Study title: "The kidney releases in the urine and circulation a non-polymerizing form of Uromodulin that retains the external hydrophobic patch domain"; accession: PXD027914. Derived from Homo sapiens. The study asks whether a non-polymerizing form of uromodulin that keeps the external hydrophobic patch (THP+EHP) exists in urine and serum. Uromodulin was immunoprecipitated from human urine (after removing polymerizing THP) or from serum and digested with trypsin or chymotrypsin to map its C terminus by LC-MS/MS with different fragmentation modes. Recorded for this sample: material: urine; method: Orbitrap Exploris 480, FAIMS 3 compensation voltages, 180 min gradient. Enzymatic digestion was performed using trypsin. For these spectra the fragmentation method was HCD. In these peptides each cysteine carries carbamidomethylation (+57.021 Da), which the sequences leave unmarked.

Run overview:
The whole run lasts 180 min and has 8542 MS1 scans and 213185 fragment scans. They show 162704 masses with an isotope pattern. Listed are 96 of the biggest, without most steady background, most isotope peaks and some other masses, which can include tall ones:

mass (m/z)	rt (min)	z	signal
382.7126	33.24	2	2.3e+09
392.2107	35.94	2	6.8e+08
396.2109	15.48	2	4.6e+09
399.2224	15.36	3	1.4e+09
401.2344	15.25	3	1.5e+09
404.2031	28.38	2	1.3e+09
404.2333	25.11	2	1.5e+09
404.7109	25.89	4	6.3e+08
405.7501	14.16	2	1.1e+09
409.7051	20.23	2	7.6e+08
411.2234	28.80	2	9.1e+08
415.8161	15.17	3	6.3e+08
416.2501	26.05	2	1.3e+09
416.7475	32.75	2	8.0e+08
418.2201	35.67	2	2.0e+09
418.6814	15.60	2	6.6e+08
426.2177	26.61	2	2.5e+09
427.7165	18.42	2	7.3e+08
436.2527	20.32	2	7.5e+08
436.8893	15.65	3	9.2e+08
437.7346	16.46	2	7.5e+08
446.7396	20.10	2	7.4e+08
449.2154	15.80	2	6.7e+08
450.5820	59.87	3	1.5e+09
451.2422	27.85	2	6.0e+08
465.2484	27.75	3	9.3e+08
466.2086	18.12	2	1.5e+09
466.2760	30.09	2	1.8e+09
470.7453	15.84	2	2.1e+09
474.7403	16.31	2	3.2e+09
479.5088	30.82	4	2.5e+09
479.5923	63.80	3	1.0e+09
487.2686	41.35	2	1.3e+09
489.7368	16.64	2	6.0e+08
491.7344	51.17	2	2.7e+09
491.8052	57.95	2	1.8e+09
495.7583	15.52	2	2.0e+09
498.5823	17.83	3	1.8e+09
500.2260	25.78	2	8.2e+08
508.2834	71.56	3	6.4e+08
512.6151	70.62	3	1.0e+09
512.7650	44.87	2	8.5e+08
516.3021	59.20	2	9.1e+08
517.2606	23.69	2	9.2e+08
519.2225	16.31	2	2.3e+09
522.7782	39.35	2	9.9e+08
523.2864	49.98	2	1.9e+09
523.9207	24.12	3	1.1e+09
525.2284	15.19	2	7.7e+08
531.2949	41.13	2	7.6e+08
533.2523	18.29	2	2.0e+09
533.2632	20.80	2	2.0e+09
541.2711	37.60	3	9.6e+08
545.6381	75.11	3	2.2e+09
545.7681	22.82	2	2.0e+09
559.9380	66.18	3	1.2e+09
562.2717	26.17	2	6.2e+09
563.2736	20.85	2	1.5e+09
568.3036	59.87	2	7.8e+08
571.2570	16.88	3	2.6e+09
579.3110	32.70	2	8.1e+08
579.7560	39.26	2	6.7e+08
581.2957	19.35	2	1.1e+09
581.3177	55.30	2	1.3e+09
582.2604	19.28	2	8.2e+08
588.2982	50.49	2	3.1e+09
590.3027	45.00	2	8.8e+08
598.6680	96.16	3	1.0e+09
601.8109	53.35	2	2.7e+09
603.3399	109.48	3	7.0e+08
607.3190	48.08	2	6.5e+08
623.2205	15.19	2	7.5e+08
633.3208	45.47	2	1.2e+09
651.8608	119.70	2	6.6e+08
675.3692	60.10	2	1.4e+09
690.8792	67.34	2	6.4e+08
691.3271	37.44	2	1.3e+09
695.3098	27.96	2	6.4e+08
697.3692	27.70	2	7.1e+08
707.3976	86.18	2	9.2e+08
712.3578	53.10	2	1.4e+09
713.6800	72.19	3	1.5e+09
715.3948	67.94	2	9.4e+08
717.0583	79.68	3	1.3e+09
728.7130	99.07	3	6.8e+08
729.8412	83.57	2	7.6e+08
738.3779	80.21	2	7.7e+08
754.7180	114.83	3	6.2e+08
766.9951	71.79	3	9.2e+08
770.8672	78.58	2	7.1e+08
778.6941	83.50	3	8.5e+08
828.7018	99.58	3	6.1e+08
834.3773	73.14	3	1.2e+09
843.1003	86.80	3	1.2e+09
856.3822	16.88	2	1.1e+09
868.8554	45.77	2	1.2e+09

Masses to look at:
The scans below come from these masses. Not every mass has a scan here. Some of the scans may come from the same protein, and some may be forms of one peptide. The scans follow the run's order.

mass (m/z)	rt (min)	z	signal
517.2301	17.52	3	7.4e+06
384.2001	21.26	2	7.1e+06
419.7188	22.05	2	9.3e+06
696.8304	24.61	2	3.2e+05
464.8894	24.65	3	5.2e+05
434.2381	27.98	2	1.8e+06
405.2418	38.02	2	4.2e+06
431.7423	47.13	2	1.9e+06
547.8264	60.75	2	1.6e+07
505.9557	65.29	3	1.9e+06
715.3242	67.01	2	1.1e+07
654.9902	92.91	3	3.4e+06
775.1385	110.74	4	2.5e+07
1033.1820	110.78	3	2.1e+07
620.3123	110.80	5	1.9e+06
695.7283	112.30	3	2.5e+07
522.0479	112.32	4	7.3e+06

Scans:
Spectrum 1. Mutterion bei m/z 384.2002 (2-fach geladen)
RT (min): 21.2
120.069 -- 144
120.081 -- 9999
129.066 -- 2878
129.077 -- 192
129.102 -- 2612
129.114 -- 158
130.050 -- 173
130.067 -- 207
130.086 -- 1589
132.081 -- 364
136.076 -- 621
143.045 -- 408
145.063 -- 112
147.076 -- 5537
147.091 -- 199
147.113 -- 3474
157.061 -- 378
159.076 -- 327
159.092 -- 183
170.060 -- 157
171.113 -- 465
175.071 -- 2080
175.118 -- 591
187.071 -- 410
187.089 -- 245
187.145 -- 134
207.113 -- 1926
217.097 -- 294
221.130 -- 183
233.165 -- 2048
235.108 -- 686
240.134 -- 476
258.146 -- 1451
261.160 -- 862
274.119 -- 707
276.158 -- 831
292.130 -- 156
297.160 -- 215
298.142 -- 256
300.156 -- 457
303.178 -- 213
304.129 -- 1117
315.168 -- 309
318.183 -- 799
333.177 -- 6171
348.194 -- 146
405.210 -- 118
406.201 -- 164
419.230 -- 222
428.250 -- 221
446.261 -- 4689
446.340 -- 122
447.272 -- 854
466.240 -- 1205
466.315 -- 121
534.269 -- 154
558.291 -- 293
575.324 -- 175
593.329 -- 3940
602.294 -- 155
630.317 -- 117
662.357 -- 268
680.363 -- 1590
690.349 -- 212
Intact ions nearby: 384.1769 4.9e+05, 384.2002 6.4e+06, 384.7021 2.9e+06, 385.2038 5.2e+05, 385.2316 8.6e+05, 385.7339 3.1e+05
Match: SSFLGEK (confident)
Protein: Complement C4-B (C4B, P0C0L5)
Fragment matches: 147.113 = y1; 276.158 = y2; 333.177 = y3; 446.261 = y4; 593.329 = y5; 680.363 = y6; 175.071 = b2; 129.102 = y1-H2O; 130.086 = y1-NH3; 258.146 = y2-H2O; 315.168 = y3-H2O; 428.250 = y4-H2O; 575.324 = y5-H2O; 662.357 = y6-H2O; 157.061 = b2-H2O; 304.129 = b3-H2O; 147.076 = a2; 159.076 = internal GE-CO; 171.113 = internal LG; 187.071 = internal GE; 207.113 = internal SF-CO; 217.097 = internal SF-H2O; 233.165 = internal FL-CO; 235.108 = internal SF; 261.160 = internal FL; 300.156 = internal LGE; 318.183 = internal FLG; 348.194 = internal SFL; 405.210 = internal SFLG; 120.081 = imm(F)

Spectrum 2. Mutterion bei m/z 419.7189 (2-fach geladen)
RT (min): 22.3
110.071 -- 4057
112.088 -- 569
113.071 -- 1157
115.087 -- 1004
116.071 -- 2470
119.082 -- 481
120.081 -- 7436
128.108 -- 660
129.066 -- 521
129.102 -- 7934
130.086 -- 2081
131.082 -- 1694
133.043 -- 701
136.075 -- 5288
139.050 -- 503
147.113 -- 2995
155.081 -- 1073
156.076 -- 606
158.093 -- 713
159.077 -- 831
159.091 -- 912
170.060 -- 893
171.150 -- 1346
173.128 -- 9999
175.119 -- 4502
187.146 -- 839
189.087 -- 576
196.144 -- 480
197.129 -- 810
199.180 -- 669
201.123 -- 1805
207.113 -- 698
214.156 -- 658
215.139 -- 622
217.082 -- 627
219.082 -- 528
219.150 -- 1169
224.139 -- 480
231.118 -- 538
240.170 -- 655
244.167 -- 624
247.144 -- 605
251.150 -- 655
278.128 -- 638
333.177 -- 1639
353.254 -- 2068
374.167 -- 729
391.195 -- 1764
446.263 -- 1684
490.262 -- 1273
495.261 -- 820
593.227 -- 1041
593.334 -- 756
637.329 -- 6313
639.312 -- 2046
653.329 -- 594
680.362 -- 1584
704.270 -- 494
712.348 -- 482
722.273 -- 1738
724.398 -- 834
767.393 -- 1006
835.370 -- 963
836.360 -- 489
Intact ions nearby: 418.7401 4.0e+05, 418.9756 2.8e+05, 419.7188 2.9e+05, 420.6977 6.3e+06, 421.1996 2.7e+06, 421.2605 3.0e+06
Against scan 1, this peptide measures about 71.04 Da heavier. Recurring here: scan 1's y1, y3, y4, y5 and y6.
Match: ASSFLGEK (confident)
Protein: Complement C4-B (C4B, P0C0L5)
Fragment matches: 147.113 = y1; 333.177 = y3; 446.263 = y4; 593.334 = y5; 680.362 = y6; 767.393 = y7; 159.077 = b2; 129.102 = y1-H2O; 130.086 = y1-NH3; 131.082 = a2; 120.081 = imm(F)

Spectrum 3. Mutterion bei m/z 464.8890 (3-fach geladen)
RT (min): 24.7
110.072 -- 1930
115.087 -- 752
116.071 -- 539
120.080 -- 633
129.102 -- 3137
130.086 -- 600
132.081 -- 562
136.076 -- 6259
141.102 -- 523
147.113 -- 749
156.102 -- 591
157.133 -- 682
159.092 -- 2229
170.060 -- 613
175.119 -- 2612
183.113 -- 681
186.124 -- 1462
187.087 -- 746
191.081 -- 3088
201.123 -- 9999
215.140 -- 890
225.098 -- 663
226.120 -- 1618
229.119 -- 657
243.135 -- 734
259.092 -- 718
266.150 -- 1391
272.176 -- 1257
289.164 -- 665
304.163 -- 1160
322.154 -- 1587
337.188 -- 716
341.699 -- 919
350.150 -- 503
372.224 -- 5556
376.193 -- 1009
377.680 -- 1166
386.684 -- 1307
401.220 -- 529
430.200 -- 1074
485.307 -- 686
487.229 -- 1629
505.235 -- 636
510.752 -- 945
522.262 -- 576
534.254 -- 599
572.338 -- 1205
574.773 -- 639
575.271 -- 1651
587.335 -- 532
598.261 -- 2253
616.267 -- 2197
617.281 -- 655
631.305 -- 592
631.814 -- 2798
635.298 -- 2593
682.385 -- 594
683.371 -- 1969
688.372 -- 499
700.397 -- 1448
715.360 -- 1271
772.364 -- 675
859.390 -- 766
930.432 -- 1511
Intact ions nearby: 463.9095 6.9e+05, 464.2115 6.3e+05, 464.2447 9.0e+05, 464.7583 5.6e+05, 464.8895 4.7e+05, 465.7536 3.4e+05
Match: YWIASHTTEER (confident)
Protein: Complement C4-B (C4B, P0C0L5) (or a close relative)
Fragment matches: 175.119 = y1; 304.163 = y2; 534.254 = y4; 635.298 = y5; 772.364 = y6; 386.684 = y6²⁺; 859.390 = y7; 930.432 = y8; 522.262 = y9²⁺; 350.150 = b2; 617.281 = y5-H2O; 377.680 = y6-H2O²⁺; 322.154 = a2; 110.072 = imm(H); 136.076 = imm(Y); 159.092 = imm(W)

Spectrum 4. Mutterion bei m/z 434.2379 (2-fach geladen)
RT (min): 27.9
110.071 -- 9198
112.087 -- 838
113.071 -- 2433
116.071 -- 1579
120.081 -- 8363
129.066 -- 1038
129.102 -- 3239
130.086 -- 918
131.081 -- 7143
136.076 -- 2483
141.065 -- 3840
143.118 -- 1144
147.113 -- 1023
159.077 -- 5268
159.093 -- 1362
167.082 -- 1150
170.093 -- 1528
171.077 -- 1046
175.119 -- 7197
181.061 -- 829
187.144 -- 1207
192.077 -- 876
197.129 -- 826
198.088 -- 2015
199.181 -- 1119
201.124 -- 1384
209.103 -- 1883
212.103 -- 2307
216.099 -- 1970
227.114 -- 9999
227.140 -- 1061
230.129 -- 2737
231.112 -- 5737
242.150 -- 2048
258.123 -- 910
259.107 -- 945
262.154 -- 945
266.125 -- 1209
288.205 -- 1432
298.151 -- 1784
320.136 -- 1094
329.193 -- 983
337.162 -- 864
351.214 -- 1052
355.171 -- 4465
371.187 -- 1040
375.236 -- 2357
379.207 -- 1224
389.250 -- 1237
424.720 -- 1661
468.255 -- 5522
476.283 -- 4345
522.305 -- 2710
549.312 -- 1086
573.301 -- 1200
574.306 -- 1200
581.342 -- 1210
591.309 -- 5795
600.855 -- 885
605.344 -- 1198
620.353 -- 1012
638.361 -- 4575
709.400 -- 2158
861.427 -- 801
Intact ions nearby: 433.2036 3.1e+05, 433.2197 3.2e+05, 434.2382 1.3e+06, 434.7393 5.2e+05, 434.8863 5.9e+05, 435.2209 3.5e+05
Match: ASAGLLGAHA (confident)
Protein: Complement C4-B (C4B, P0C0L5) (or a close relative)
Fragment matches: 227.114 = y2; 298.151 = y3; 355.171 = y4; 468.255 = y5; 581.342 = y6; 638.361 = y7; 709.400 = y8; 159.077 = b2; 209.103 = y2-H2O; 337.162 = y4-H2O; 141.065 = b2-H2O; 212.103 = b3-H2O; 131.081 = a2; 198.088 = internal SAG-H2O; 216.099 = internal SAG; 242.150 = internal AGL; 266.125 = internal GAH; 379.207 = internal LGAH; 110.071 = imm(H)

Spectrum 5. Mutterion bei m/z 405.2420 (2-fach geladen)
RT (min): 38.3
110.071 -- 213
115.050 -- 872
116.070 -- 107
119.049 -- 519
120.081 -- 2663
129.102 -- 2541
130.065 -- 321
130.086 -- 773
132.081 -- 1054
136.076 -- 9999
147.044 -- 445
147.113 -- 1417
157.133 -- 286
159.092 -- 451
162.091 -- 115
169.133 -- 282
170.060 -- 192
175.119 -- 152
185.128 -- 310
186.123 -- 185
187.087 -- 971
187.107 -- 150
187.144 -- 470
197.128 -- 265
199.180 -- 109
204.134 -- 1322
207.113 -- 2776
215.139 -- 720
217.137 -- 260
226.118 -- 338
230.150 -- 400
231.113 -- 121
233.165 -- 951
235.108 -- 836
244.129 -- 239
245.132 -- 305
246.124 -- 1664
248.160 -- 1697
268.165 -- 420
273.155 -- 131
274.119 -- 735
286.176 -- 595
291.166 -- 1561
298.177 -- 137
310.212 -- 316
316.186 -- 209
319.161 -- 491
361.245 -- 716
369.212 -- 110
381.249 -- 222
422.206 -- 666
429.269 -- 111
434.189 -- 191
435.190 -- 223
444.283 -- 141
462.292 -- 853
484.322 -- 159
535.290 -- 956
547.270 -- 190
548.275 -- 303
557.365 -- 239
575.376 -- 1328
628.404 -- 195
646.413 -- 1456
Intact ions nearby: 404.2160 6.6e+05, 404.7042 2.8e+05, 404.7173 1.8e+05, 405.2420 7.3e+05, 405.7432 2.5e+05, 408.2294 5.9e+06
Match: YALTLTK (confident)
Protein: Complement C4-B (C4B, P0C0L5) (or a close relative)
Fragment matches: 147.113 = y1; 248.160 = y2; 361.245 = y3; 462.292 = y4; 575.376 = y5; 646.413 = y6; 235.108 = b2; 129.102 = y1-H2O; 130.086 = y1-NH3; 230.150 = y2-H2O; 444.283 = y4-H2O; 557.365 = y5-H2O; 628.404 = y6-H2O; 207.113 = a2; 157.133 = internal AL-CO; 185.128 = internal AL; 187.144 = internal LT-CO; 197.128 = internal LT-H2O; 215.139 = internal LT; 268.165 = internal ALT-H2O; 286.176 = internal ALT; 298.177 = internal TLT-H2O; 316.186 = internal TLT; 429.269 = internal LTLT; 136.076 = imm(Y)

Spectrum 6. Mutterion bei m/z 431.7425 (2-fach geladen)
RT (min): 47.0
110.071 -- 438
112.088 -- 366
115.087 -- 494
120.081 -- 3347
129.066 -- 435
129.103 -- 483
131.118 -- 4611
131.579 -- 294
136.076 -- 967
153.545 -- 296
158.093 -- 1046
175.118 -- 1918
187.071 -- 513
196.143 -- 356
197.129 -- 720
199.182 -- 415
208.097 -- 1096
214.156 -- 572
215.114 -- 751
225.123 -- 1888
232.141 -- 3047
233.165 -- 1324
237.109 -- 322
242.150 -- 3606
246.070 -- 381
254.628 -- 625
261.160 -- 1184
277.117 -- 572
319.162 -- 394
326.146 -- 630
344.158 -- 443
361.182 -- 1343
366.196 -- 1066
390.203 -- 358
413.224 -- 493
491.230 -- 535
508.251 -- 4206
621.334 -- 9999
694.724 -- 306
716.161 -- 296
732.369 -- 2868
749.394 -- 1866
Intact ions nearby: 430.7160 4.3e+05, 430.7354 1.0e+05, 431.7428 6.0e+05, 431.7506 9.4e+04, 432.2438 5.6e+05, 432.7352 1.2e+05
Match: LQLFEGR (confident)
Protein: Complement C4-B (C4B, P0C0L5) (or a close relative)
Fragment matches: 175.118 = y1; 232.141 = y2; 361.182 = y3; 508.251 = y4; 254.628 = y4²⁺; 621.334 = y5; 749.394 = y6; 242.150 = b2; 158.093 = y1-NH3; 215.114 = y2-NH3; 344.158 = y3-NH3; 491.230 = y4-NH3; 732.369 = y6-NH3; 366.196 = y6-H2O²⁺; 225.123 = b2-NH3; 214.156 = a2; 187.071 = internal EG; 233.165 = internal LF-CO; 261.160 = internal LF; 277.117 = internal FE; 390.203 = internal LFE; 112.088 = imm(R-NH3); 120.081 = imm(F)

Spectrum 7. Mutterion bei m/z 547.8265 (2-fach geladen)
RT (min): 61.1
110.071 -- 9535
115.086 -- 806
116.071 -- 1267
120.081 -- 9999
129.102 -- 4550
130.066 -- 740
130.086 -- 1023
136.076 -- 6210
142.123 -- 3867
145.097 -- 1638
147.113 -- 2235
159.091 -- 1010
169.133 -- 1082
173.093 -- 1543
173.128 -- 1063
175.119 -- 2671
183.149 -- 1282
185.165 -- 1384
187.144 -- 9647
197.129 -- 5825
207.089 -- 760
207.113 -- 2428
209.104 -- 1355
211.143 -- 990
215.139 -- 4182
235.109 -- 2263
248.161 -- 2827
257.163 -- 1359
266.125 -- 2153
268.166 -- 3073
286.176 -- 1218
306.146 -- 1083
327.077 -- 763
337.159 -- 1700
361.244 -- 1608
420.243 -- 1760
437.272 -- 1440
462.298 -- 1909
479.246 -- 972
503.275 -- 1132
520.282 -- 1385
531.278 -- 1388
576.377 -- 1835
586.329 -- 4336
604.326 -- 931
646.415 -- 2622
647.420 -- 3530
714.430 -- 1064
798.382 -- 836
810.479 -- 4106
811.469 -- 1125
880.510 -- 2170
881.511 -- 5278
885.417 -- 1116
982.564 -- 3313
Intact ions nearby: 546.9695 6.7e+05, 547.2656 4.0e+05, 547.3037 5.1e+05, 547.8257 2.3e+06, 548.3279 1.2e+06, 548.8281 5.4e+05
Against scan 5, this peptide measures about 285.17 Da heavier. Recurring here: scan 5's y1, y2, y3, y4 and y6. Shifted by that mass: that scan's b2 to 520.282 (b5 here).
Match: ITAYALTLTK (confident)
Protein: Complement C4-B (C4B, P0C0L5) (or a close relative)
Fragment matches: 147.113 = y1; 248.161 = y2; 361.244 = y3; 462.298 = y4; 646.415 = y6; 880.510 = y8; 215.139 = b2; 286.176 = b3; 520.282 = b5; 129.102 = y1-H2O; 130.086 = y1-NH3; 197.129 = b2-H2O; 268.166 = b3-H2O; 187.144 = a2; 306.146 = internal AYA; 136.076 = imm(Y)

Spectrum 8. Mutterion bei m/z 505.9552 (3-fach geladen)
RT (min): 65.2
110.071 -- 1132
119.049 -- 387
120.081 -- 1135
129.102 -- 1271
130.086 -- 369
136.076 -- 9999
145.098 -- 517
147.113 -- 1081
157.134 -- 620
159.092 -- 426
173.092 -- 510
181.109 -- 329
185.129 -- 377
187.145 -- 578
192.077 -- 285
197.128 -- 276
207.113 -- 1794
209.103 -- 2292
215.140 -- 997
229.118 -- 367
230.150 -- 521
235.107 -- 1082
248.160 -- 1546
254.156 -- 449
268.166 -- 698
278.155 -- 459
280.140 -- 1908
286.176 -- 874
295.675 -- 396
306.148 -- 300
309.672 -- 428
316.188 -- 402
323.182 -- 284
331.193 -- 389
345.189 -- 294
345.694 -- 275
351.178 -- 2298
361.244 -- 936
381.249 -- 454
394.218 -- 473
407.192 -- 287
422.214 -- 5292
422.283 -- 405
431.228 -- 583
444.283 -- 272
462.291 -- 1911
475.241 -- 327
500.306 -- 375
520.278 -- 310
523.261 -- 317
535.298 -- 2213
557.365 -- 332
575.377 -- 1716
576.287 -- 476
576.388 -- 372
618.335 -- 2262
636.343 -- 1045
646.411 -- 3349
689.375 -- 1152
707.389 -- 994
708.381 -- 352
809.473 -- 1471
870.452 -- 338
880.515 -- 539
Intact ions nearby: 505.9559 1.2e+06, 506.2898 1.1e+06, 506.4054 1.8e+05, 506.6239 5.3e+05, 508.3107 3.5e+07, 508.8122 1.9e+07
Against scan 7, this peptide measures about 421.21 Da heavier. Recurring here: that scan's y1, y2, y3, y4, y6 and y8. Moved by the same mass: scan 7's b2 to 636.343 (b7 here), b3 to 707.389 (b8 here).
Match: AHAAAITAYALTLTK (confident)
Protein: Complement C4-B (C4B, P0C0L5) (or a close relative)
Fragment matches: 147.113 = y1; 248.160 = y2; 361.244 = y3; 462.291 = y4; 575.377 = y5; 646.411 = y6; 809.473 = y7; 880.515 = y8; 209.103 = b2; 280.140 = b3; 351.178 = b4; 422.214 = b5; 535.298 = b6; 636.343 = b7; 707.389 = b8; 870.452 = b9; 129.102 = y1-H2O; 130.086 = y1-NH3; 230.150 = y2-H2O; 444.283 = y4-H2O; 557.365 = y5-H2O; 618.335 = b7-H2O; 309.672 = b7-H2O²⁺; 689.375 = b8-H2O; 345.189 = b8-H2O²⁺; 181.109 = a2; 323.182 = a4; 394.218 = a5; 145.098 = internal TA-CO; 157.134 = internal AI-CO; 173.092 = internal TA; 185.129 = internal AI; 187.145 = internal IT-CO; 197.128 = internal IT-H2O; 207.113 = internal AY-CO; 215.140 = internal IT; 235.107 = internal AY; 268.166 = internal AIT-H2O; 286.176 = internal AIT; 316.188 = internal TLT; 407.192 = internal TAYA; 110.071 = imm(H); 136.076 = imm(Y)

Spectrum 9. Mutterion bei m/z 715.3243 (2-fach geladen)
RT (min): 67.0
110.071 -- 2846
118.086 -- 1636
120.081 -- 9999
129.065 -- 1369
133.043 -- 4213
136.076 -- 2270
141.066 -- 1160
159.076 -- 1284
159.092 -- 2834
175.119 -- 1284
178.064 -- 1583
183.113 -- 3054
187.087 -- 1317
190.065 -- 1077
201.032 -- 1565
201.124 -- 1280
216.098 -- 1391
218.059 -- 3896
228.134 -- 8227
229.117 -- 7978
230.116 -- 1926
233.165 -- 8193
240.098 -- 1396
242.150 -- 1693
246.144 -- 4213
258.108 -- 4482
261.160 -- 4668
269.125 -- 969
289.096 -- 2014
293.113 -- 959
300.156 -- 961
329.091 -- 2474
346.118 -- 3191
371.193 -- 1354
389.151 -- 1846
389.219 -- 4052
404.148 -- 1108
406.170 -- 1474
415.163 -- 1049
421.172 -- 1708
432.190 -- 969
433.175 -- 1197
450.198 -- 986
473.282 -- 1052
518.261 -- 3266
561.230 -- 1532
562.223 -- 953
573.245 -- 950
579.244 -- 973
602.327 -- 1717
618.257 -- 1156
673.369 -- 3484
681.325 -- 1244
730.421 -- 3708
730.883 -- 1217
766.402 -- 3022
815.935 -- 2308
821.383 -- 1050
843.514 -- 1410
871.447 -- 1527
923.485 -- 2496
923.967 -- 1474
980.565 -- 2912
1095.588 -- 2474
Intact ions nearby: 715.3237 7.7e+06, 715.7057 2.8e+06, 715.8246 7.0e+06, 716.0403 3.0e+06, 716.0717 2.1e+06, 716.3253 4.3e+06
Match: FLQEYGTQGCQV (confident)
Protein: Complement C4-B (C4B, P0C0L5) (or a close relative)
Fragment matches: 118.086 = y1; 246.144 = y2; 261.160 = b2; 389.219 = b3; 518.261 = b4; 681.325 = b5; 228.134 = y2-H2O; 229.117 = y2-NH3; 389.151 = y3-NH3; 821.383 = b7-H2O; 233.165 = a2; 346.118 = internal QGC; 371.193 = internal LQE; 421.172 = internal QEY; 450.198 = internal YGTQ; 120.081 = imm(F); 133.043 = imm(C(cam)); 136.076 = imm(Y)

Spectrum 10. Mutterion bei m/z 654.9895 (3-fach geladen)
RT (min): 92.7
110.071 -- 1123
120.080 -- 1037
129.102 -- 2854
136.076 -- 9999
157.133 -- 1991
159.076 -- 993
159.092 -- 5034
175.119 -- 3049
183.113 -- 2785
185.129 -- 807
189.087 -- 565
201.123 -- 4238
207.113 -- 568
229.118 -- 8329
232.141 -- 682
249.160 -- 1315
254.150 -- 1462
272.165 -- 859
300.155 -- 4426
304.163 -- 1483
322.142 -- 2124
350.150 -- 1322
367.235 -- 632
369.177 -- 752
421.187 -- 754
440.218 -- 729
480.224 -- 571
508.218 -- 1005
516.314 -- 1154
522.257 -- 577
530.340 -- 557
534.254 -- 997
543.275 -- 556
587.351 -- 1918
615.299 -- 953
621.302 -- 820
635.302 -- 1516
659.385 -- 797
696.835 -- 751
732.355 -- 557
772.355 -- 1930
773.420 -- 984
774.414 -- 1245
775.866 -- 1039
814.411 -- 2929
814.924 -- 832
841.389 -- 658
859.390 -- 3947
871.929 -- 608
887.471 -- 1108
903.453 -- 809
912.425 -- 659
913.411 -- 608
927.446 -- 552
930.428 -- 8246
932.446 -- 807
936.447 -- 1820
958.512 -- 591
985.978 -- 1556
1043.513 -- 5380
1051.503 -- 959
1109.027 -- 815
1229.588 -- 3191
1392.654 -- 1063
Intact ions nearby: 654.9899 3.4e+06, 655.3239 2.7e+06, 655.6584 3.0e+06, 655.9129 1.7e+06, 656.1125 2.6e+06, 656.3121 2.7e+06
Relative to scan 3, the neutral mass is about 570.30 Da heavier. Shared peaks include that scan's y1, y2, y4, y5, y6, y7, y8 and y9²⁺.
Match: LDALSAYWIASHTTEER (confident)
Protein: Complement C4-B (C4B, P0C0L5) (or a close relative)
Fragment matches: 175.119 = y1; 304.163 = y2; 534.254 = y4; 635.302 = y5; 772.355 = y6; 859.390 = y7; 930.428 = y8; 1043.513 = y9; 522.257 = y9²⁺; 1229.588 = y10; 615.299 = y10²⁺; 1392.654 = y11; 696.835 = y11²⁺; 732.355 = y12²⁺; 775.866 = y13²⁺; 229.118 = b2; 300.155 = b3; 912.425 = y8-H2O; 201.123 = a2; 157.133 = internal AL-CO; 159.076 = internal SA; 185.129 = internal AL; 322.142 = internal SAY; 350.150 = internal YW; 421.187 = internal AYW; 508.218 = internal SAYW; 110.071 = imm(H); 136.076 = imm(Y); 159.092 = imm(W)

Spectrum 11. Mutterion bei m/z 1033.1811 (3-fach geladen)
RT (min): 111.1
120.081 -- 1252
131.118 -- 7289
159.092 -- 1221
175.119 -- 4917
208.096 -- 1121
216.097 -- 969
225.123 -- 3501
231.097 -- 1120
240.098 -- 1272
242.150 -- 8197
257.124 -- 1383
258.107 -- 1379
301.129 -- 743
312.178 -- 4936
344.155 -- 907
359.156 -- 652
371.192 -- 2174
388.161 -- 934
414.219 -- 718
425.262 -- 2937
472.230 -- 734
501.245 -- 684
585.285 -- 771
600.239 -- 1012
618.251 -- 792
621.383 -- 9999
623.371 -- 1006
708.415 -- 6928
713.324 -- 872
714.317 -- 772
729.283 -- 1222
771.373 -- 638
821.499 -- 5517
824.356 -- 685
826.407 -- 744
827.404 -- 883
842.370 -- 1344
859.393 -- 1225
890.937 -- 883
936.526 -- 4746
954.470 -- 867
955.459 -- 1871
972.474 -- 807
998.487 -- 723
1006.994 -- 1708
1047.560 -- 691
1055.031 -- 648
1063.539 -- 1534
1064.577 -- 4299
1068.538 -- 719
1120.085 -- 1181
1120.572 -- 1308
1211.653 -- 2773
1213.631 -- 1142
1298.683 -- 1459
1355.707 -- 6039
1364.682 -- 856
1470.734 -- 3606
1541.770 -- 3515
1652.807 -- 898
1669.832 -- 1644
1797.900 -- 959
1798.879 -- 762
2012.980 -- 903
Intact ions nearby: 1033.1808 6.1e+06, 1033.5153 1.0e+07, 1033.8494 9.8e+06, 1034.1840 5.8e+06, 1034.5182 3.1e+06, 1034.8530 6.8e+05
Match: LQETSNWLLSQQQADGSFQDLSPVIHR (confident)
Protein: Complement C4-B (C4B, P0C0L5)
Fragment matches: 175.119 = y1; 312.178 = y2; 425.262 = y3; 621.383 = y5; 708.415 = y6; 821.499 = y7; 936.526 = y8; 1064.577 = y9; 1211.653 = y10; 1298.683 = y11; 1355.707 = y12; 1470.734 = y13; 1541.770 = y14; 1669.832 = y15; 1797.900 = y16; 2012.980 = y18; 1006.994 = y18²⁺; 1063.539 = y19²⁺; 1120.085 = y20²⁺; 242.150 = b2; 371.192 = b3; 859.393 = b7; 972.474 = b8; 1047.560 = y9-NH3; 1652.807 = y15-NH3; 826.407 = y15-H2O²⁺; 890.937 = y16-NH3²⁺; 998.487 = y18-NH3²⁺; 1055.031 = y19-NH3²⁺; 225.123 = b2-NH3; 842.370 = b7-NH3; 954.470 = b8-H2O; 955.459 = b8-NH3; 1068.538 = b9-NH3; 216.097 = internal SQ; 231.097 = internal ET; 240.098 = internal QE-H2O; 257.124 = internal QQ; 258.107 = internal QE; 301.129 = internal NW; 344.155 = internal SQQ; 359.156 = internal QET; 388.161 = internal SNW; 501.245 = internal SNWL; 120.081 = imm(F); 159.092 = imm(W)

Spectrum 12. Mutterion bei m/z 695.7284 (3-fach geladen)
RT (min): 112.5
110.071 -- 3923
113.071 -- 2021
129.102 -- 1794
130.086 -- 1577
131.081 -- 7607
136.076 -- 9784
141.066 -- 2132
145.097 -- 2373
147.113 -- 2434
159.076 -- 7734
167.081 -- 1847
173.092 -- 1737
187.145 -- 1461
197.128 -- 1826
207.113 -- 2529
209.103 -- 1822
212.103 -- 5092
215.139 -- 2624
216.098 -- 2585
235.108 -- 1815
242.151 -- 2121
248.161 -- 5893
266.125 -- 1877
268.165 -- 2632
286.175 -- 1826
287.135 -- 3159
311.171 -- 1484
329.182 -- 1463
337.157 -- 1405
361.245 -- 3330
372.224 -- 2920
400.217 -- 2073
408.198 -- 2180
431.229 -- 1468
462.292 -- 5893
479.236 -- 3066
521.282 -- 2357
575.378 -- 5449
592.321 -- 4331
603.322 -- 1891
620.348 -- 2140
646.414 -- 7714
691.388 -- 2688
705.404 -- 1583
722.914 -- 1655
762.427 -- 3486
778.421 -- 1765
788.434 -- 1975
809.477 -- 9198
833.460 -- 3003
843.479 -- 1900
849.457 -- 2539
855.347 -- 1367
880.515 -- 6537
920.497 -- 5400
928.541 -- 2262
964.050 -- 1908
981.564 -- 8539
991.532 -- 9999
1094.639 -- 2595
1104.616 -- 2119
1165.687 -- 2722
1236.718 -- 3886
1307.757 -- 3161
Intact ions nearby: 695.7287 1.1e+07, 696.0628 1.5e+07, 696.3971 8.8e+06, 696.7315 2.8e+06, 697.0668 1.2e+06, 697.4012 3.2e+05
Relative to scan 8, this peptide measures about 569.32 Da heavier. Shared peaks include scan 8's y1, y2, y3, y4, y5, y6, y7 and y8. Moved by the same mass: that scan's b2 to 778.421 (b9 here), b3 to 849.457 (b10 here), b4 to 920.497 (b11 here), b5 to 991.532 (b12 here), b6 to 1104.616 (b13 here).
Match: ASAGLLGAHAAAITAYALTLTK (confident)
Protein: Complement C4-B (C4B, P0C0L5) (or a close relative)
Fragment matches: 147.113 = y1; 248.161 = y2; 361.245 = y3; 462.292 = y4; 575.378 = y5; 646.414 = y6; 809.477 = y7; 880.515 = y8; 981.564 = y9; 1094.639 = y10; 1165.687 = y11; 1236.718 = y12; 1307.757 = y13; 722.914 = y14²⁺; 843.479 = y17²⁺; 928.541 = y19²⁺; 964.050 = y20²⁺; 159.076 = b2; 287.135 = b4; 400.217 = b5; 778.421 = b9; 849.457 = b10; 920.497 = b11; 991.532 = b12; 1104.616 = b13; 129.102 = y1-H2O; 130.086 = y1-NH3; 141.066 = b2-H2O; 212.103 = b3-H2O; 131.081 = a2; 372.224 = a5; 145.097 = internal TA-CO; 173.092 = internal TA; 187.145 = internal IT-CO; 197.128 = internal IT-H2O; 207.113 = internal AY-CO; 209.103 = internal AH; 215.139 = internal IT; 216.098 = internal SAG; 235.108 = internal AY; 242.151 = internal AGL; 266.125 = internal GAH; 268.165 = internal AIT-H2O; 286.175 = internal AIT; 329.182 = internal SAGL; 110.071 = imm(H); 136.076 = imm(Y)

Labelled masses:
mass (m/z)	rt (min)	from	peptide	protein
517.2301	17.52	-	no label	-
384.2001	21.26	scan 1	SSFLGEK	C4B
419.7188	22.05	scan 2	ASSFLGEK	C4B
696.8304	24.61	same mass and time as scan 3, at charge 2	YWIASHTTEER	C4B (or a close relative)
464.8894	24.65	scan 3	YWIASHTTEER	C4B (or a close relative)
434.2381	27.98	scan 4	ASAGLLGAHA	C4B (or a close relative)
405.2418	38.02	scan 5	YALTLTK	C4B (or a close relative)
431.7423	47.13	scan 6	LQLFEGR	C4B (or a close relative)
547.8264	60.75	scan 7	ITAYALTLTK	C4B (or a close relative)
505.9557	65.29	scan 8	AHAAAITAYALTLTK	C4B (or a close relative)
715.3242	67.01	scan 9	FLQEYGTQGCQV	C4B (or a close relative)
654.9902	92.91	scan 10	LDALSAYWIASHTTEER	C4B (or a close relative)
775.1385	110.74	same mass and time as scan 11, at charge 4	LQETSNWLLSQQQADGSFQDLSPVIHR	C4B
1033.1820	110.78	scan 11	LQETSNWLLSQQQADGSFQDLSPVIHR	C4B
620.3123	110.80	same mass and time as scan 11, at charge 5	LQETSNWLLSQQQADGSFQDLSPVIHR	C4B
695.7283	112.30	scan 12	ASAGLLGAHAAAITAYALTLTK	C4B (or a close relative)
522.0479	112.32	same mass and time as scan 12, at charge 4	ASAGLLGAHAAAITAYALTLTK	C4B (or a close relative)

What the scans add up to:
- Scans 1, 2, 3, 4, 5, 6, 7, 8, 9, 10, 11 and 12: 12 peptides of Complement C4-B (C4B, P0C0L5). These scans cover residues 1100-1126, 1175-1204, 1309-1325, 1441-1447 and 1733-1744 of its 1744 residues. 9 of the peptides could also come from a close relative.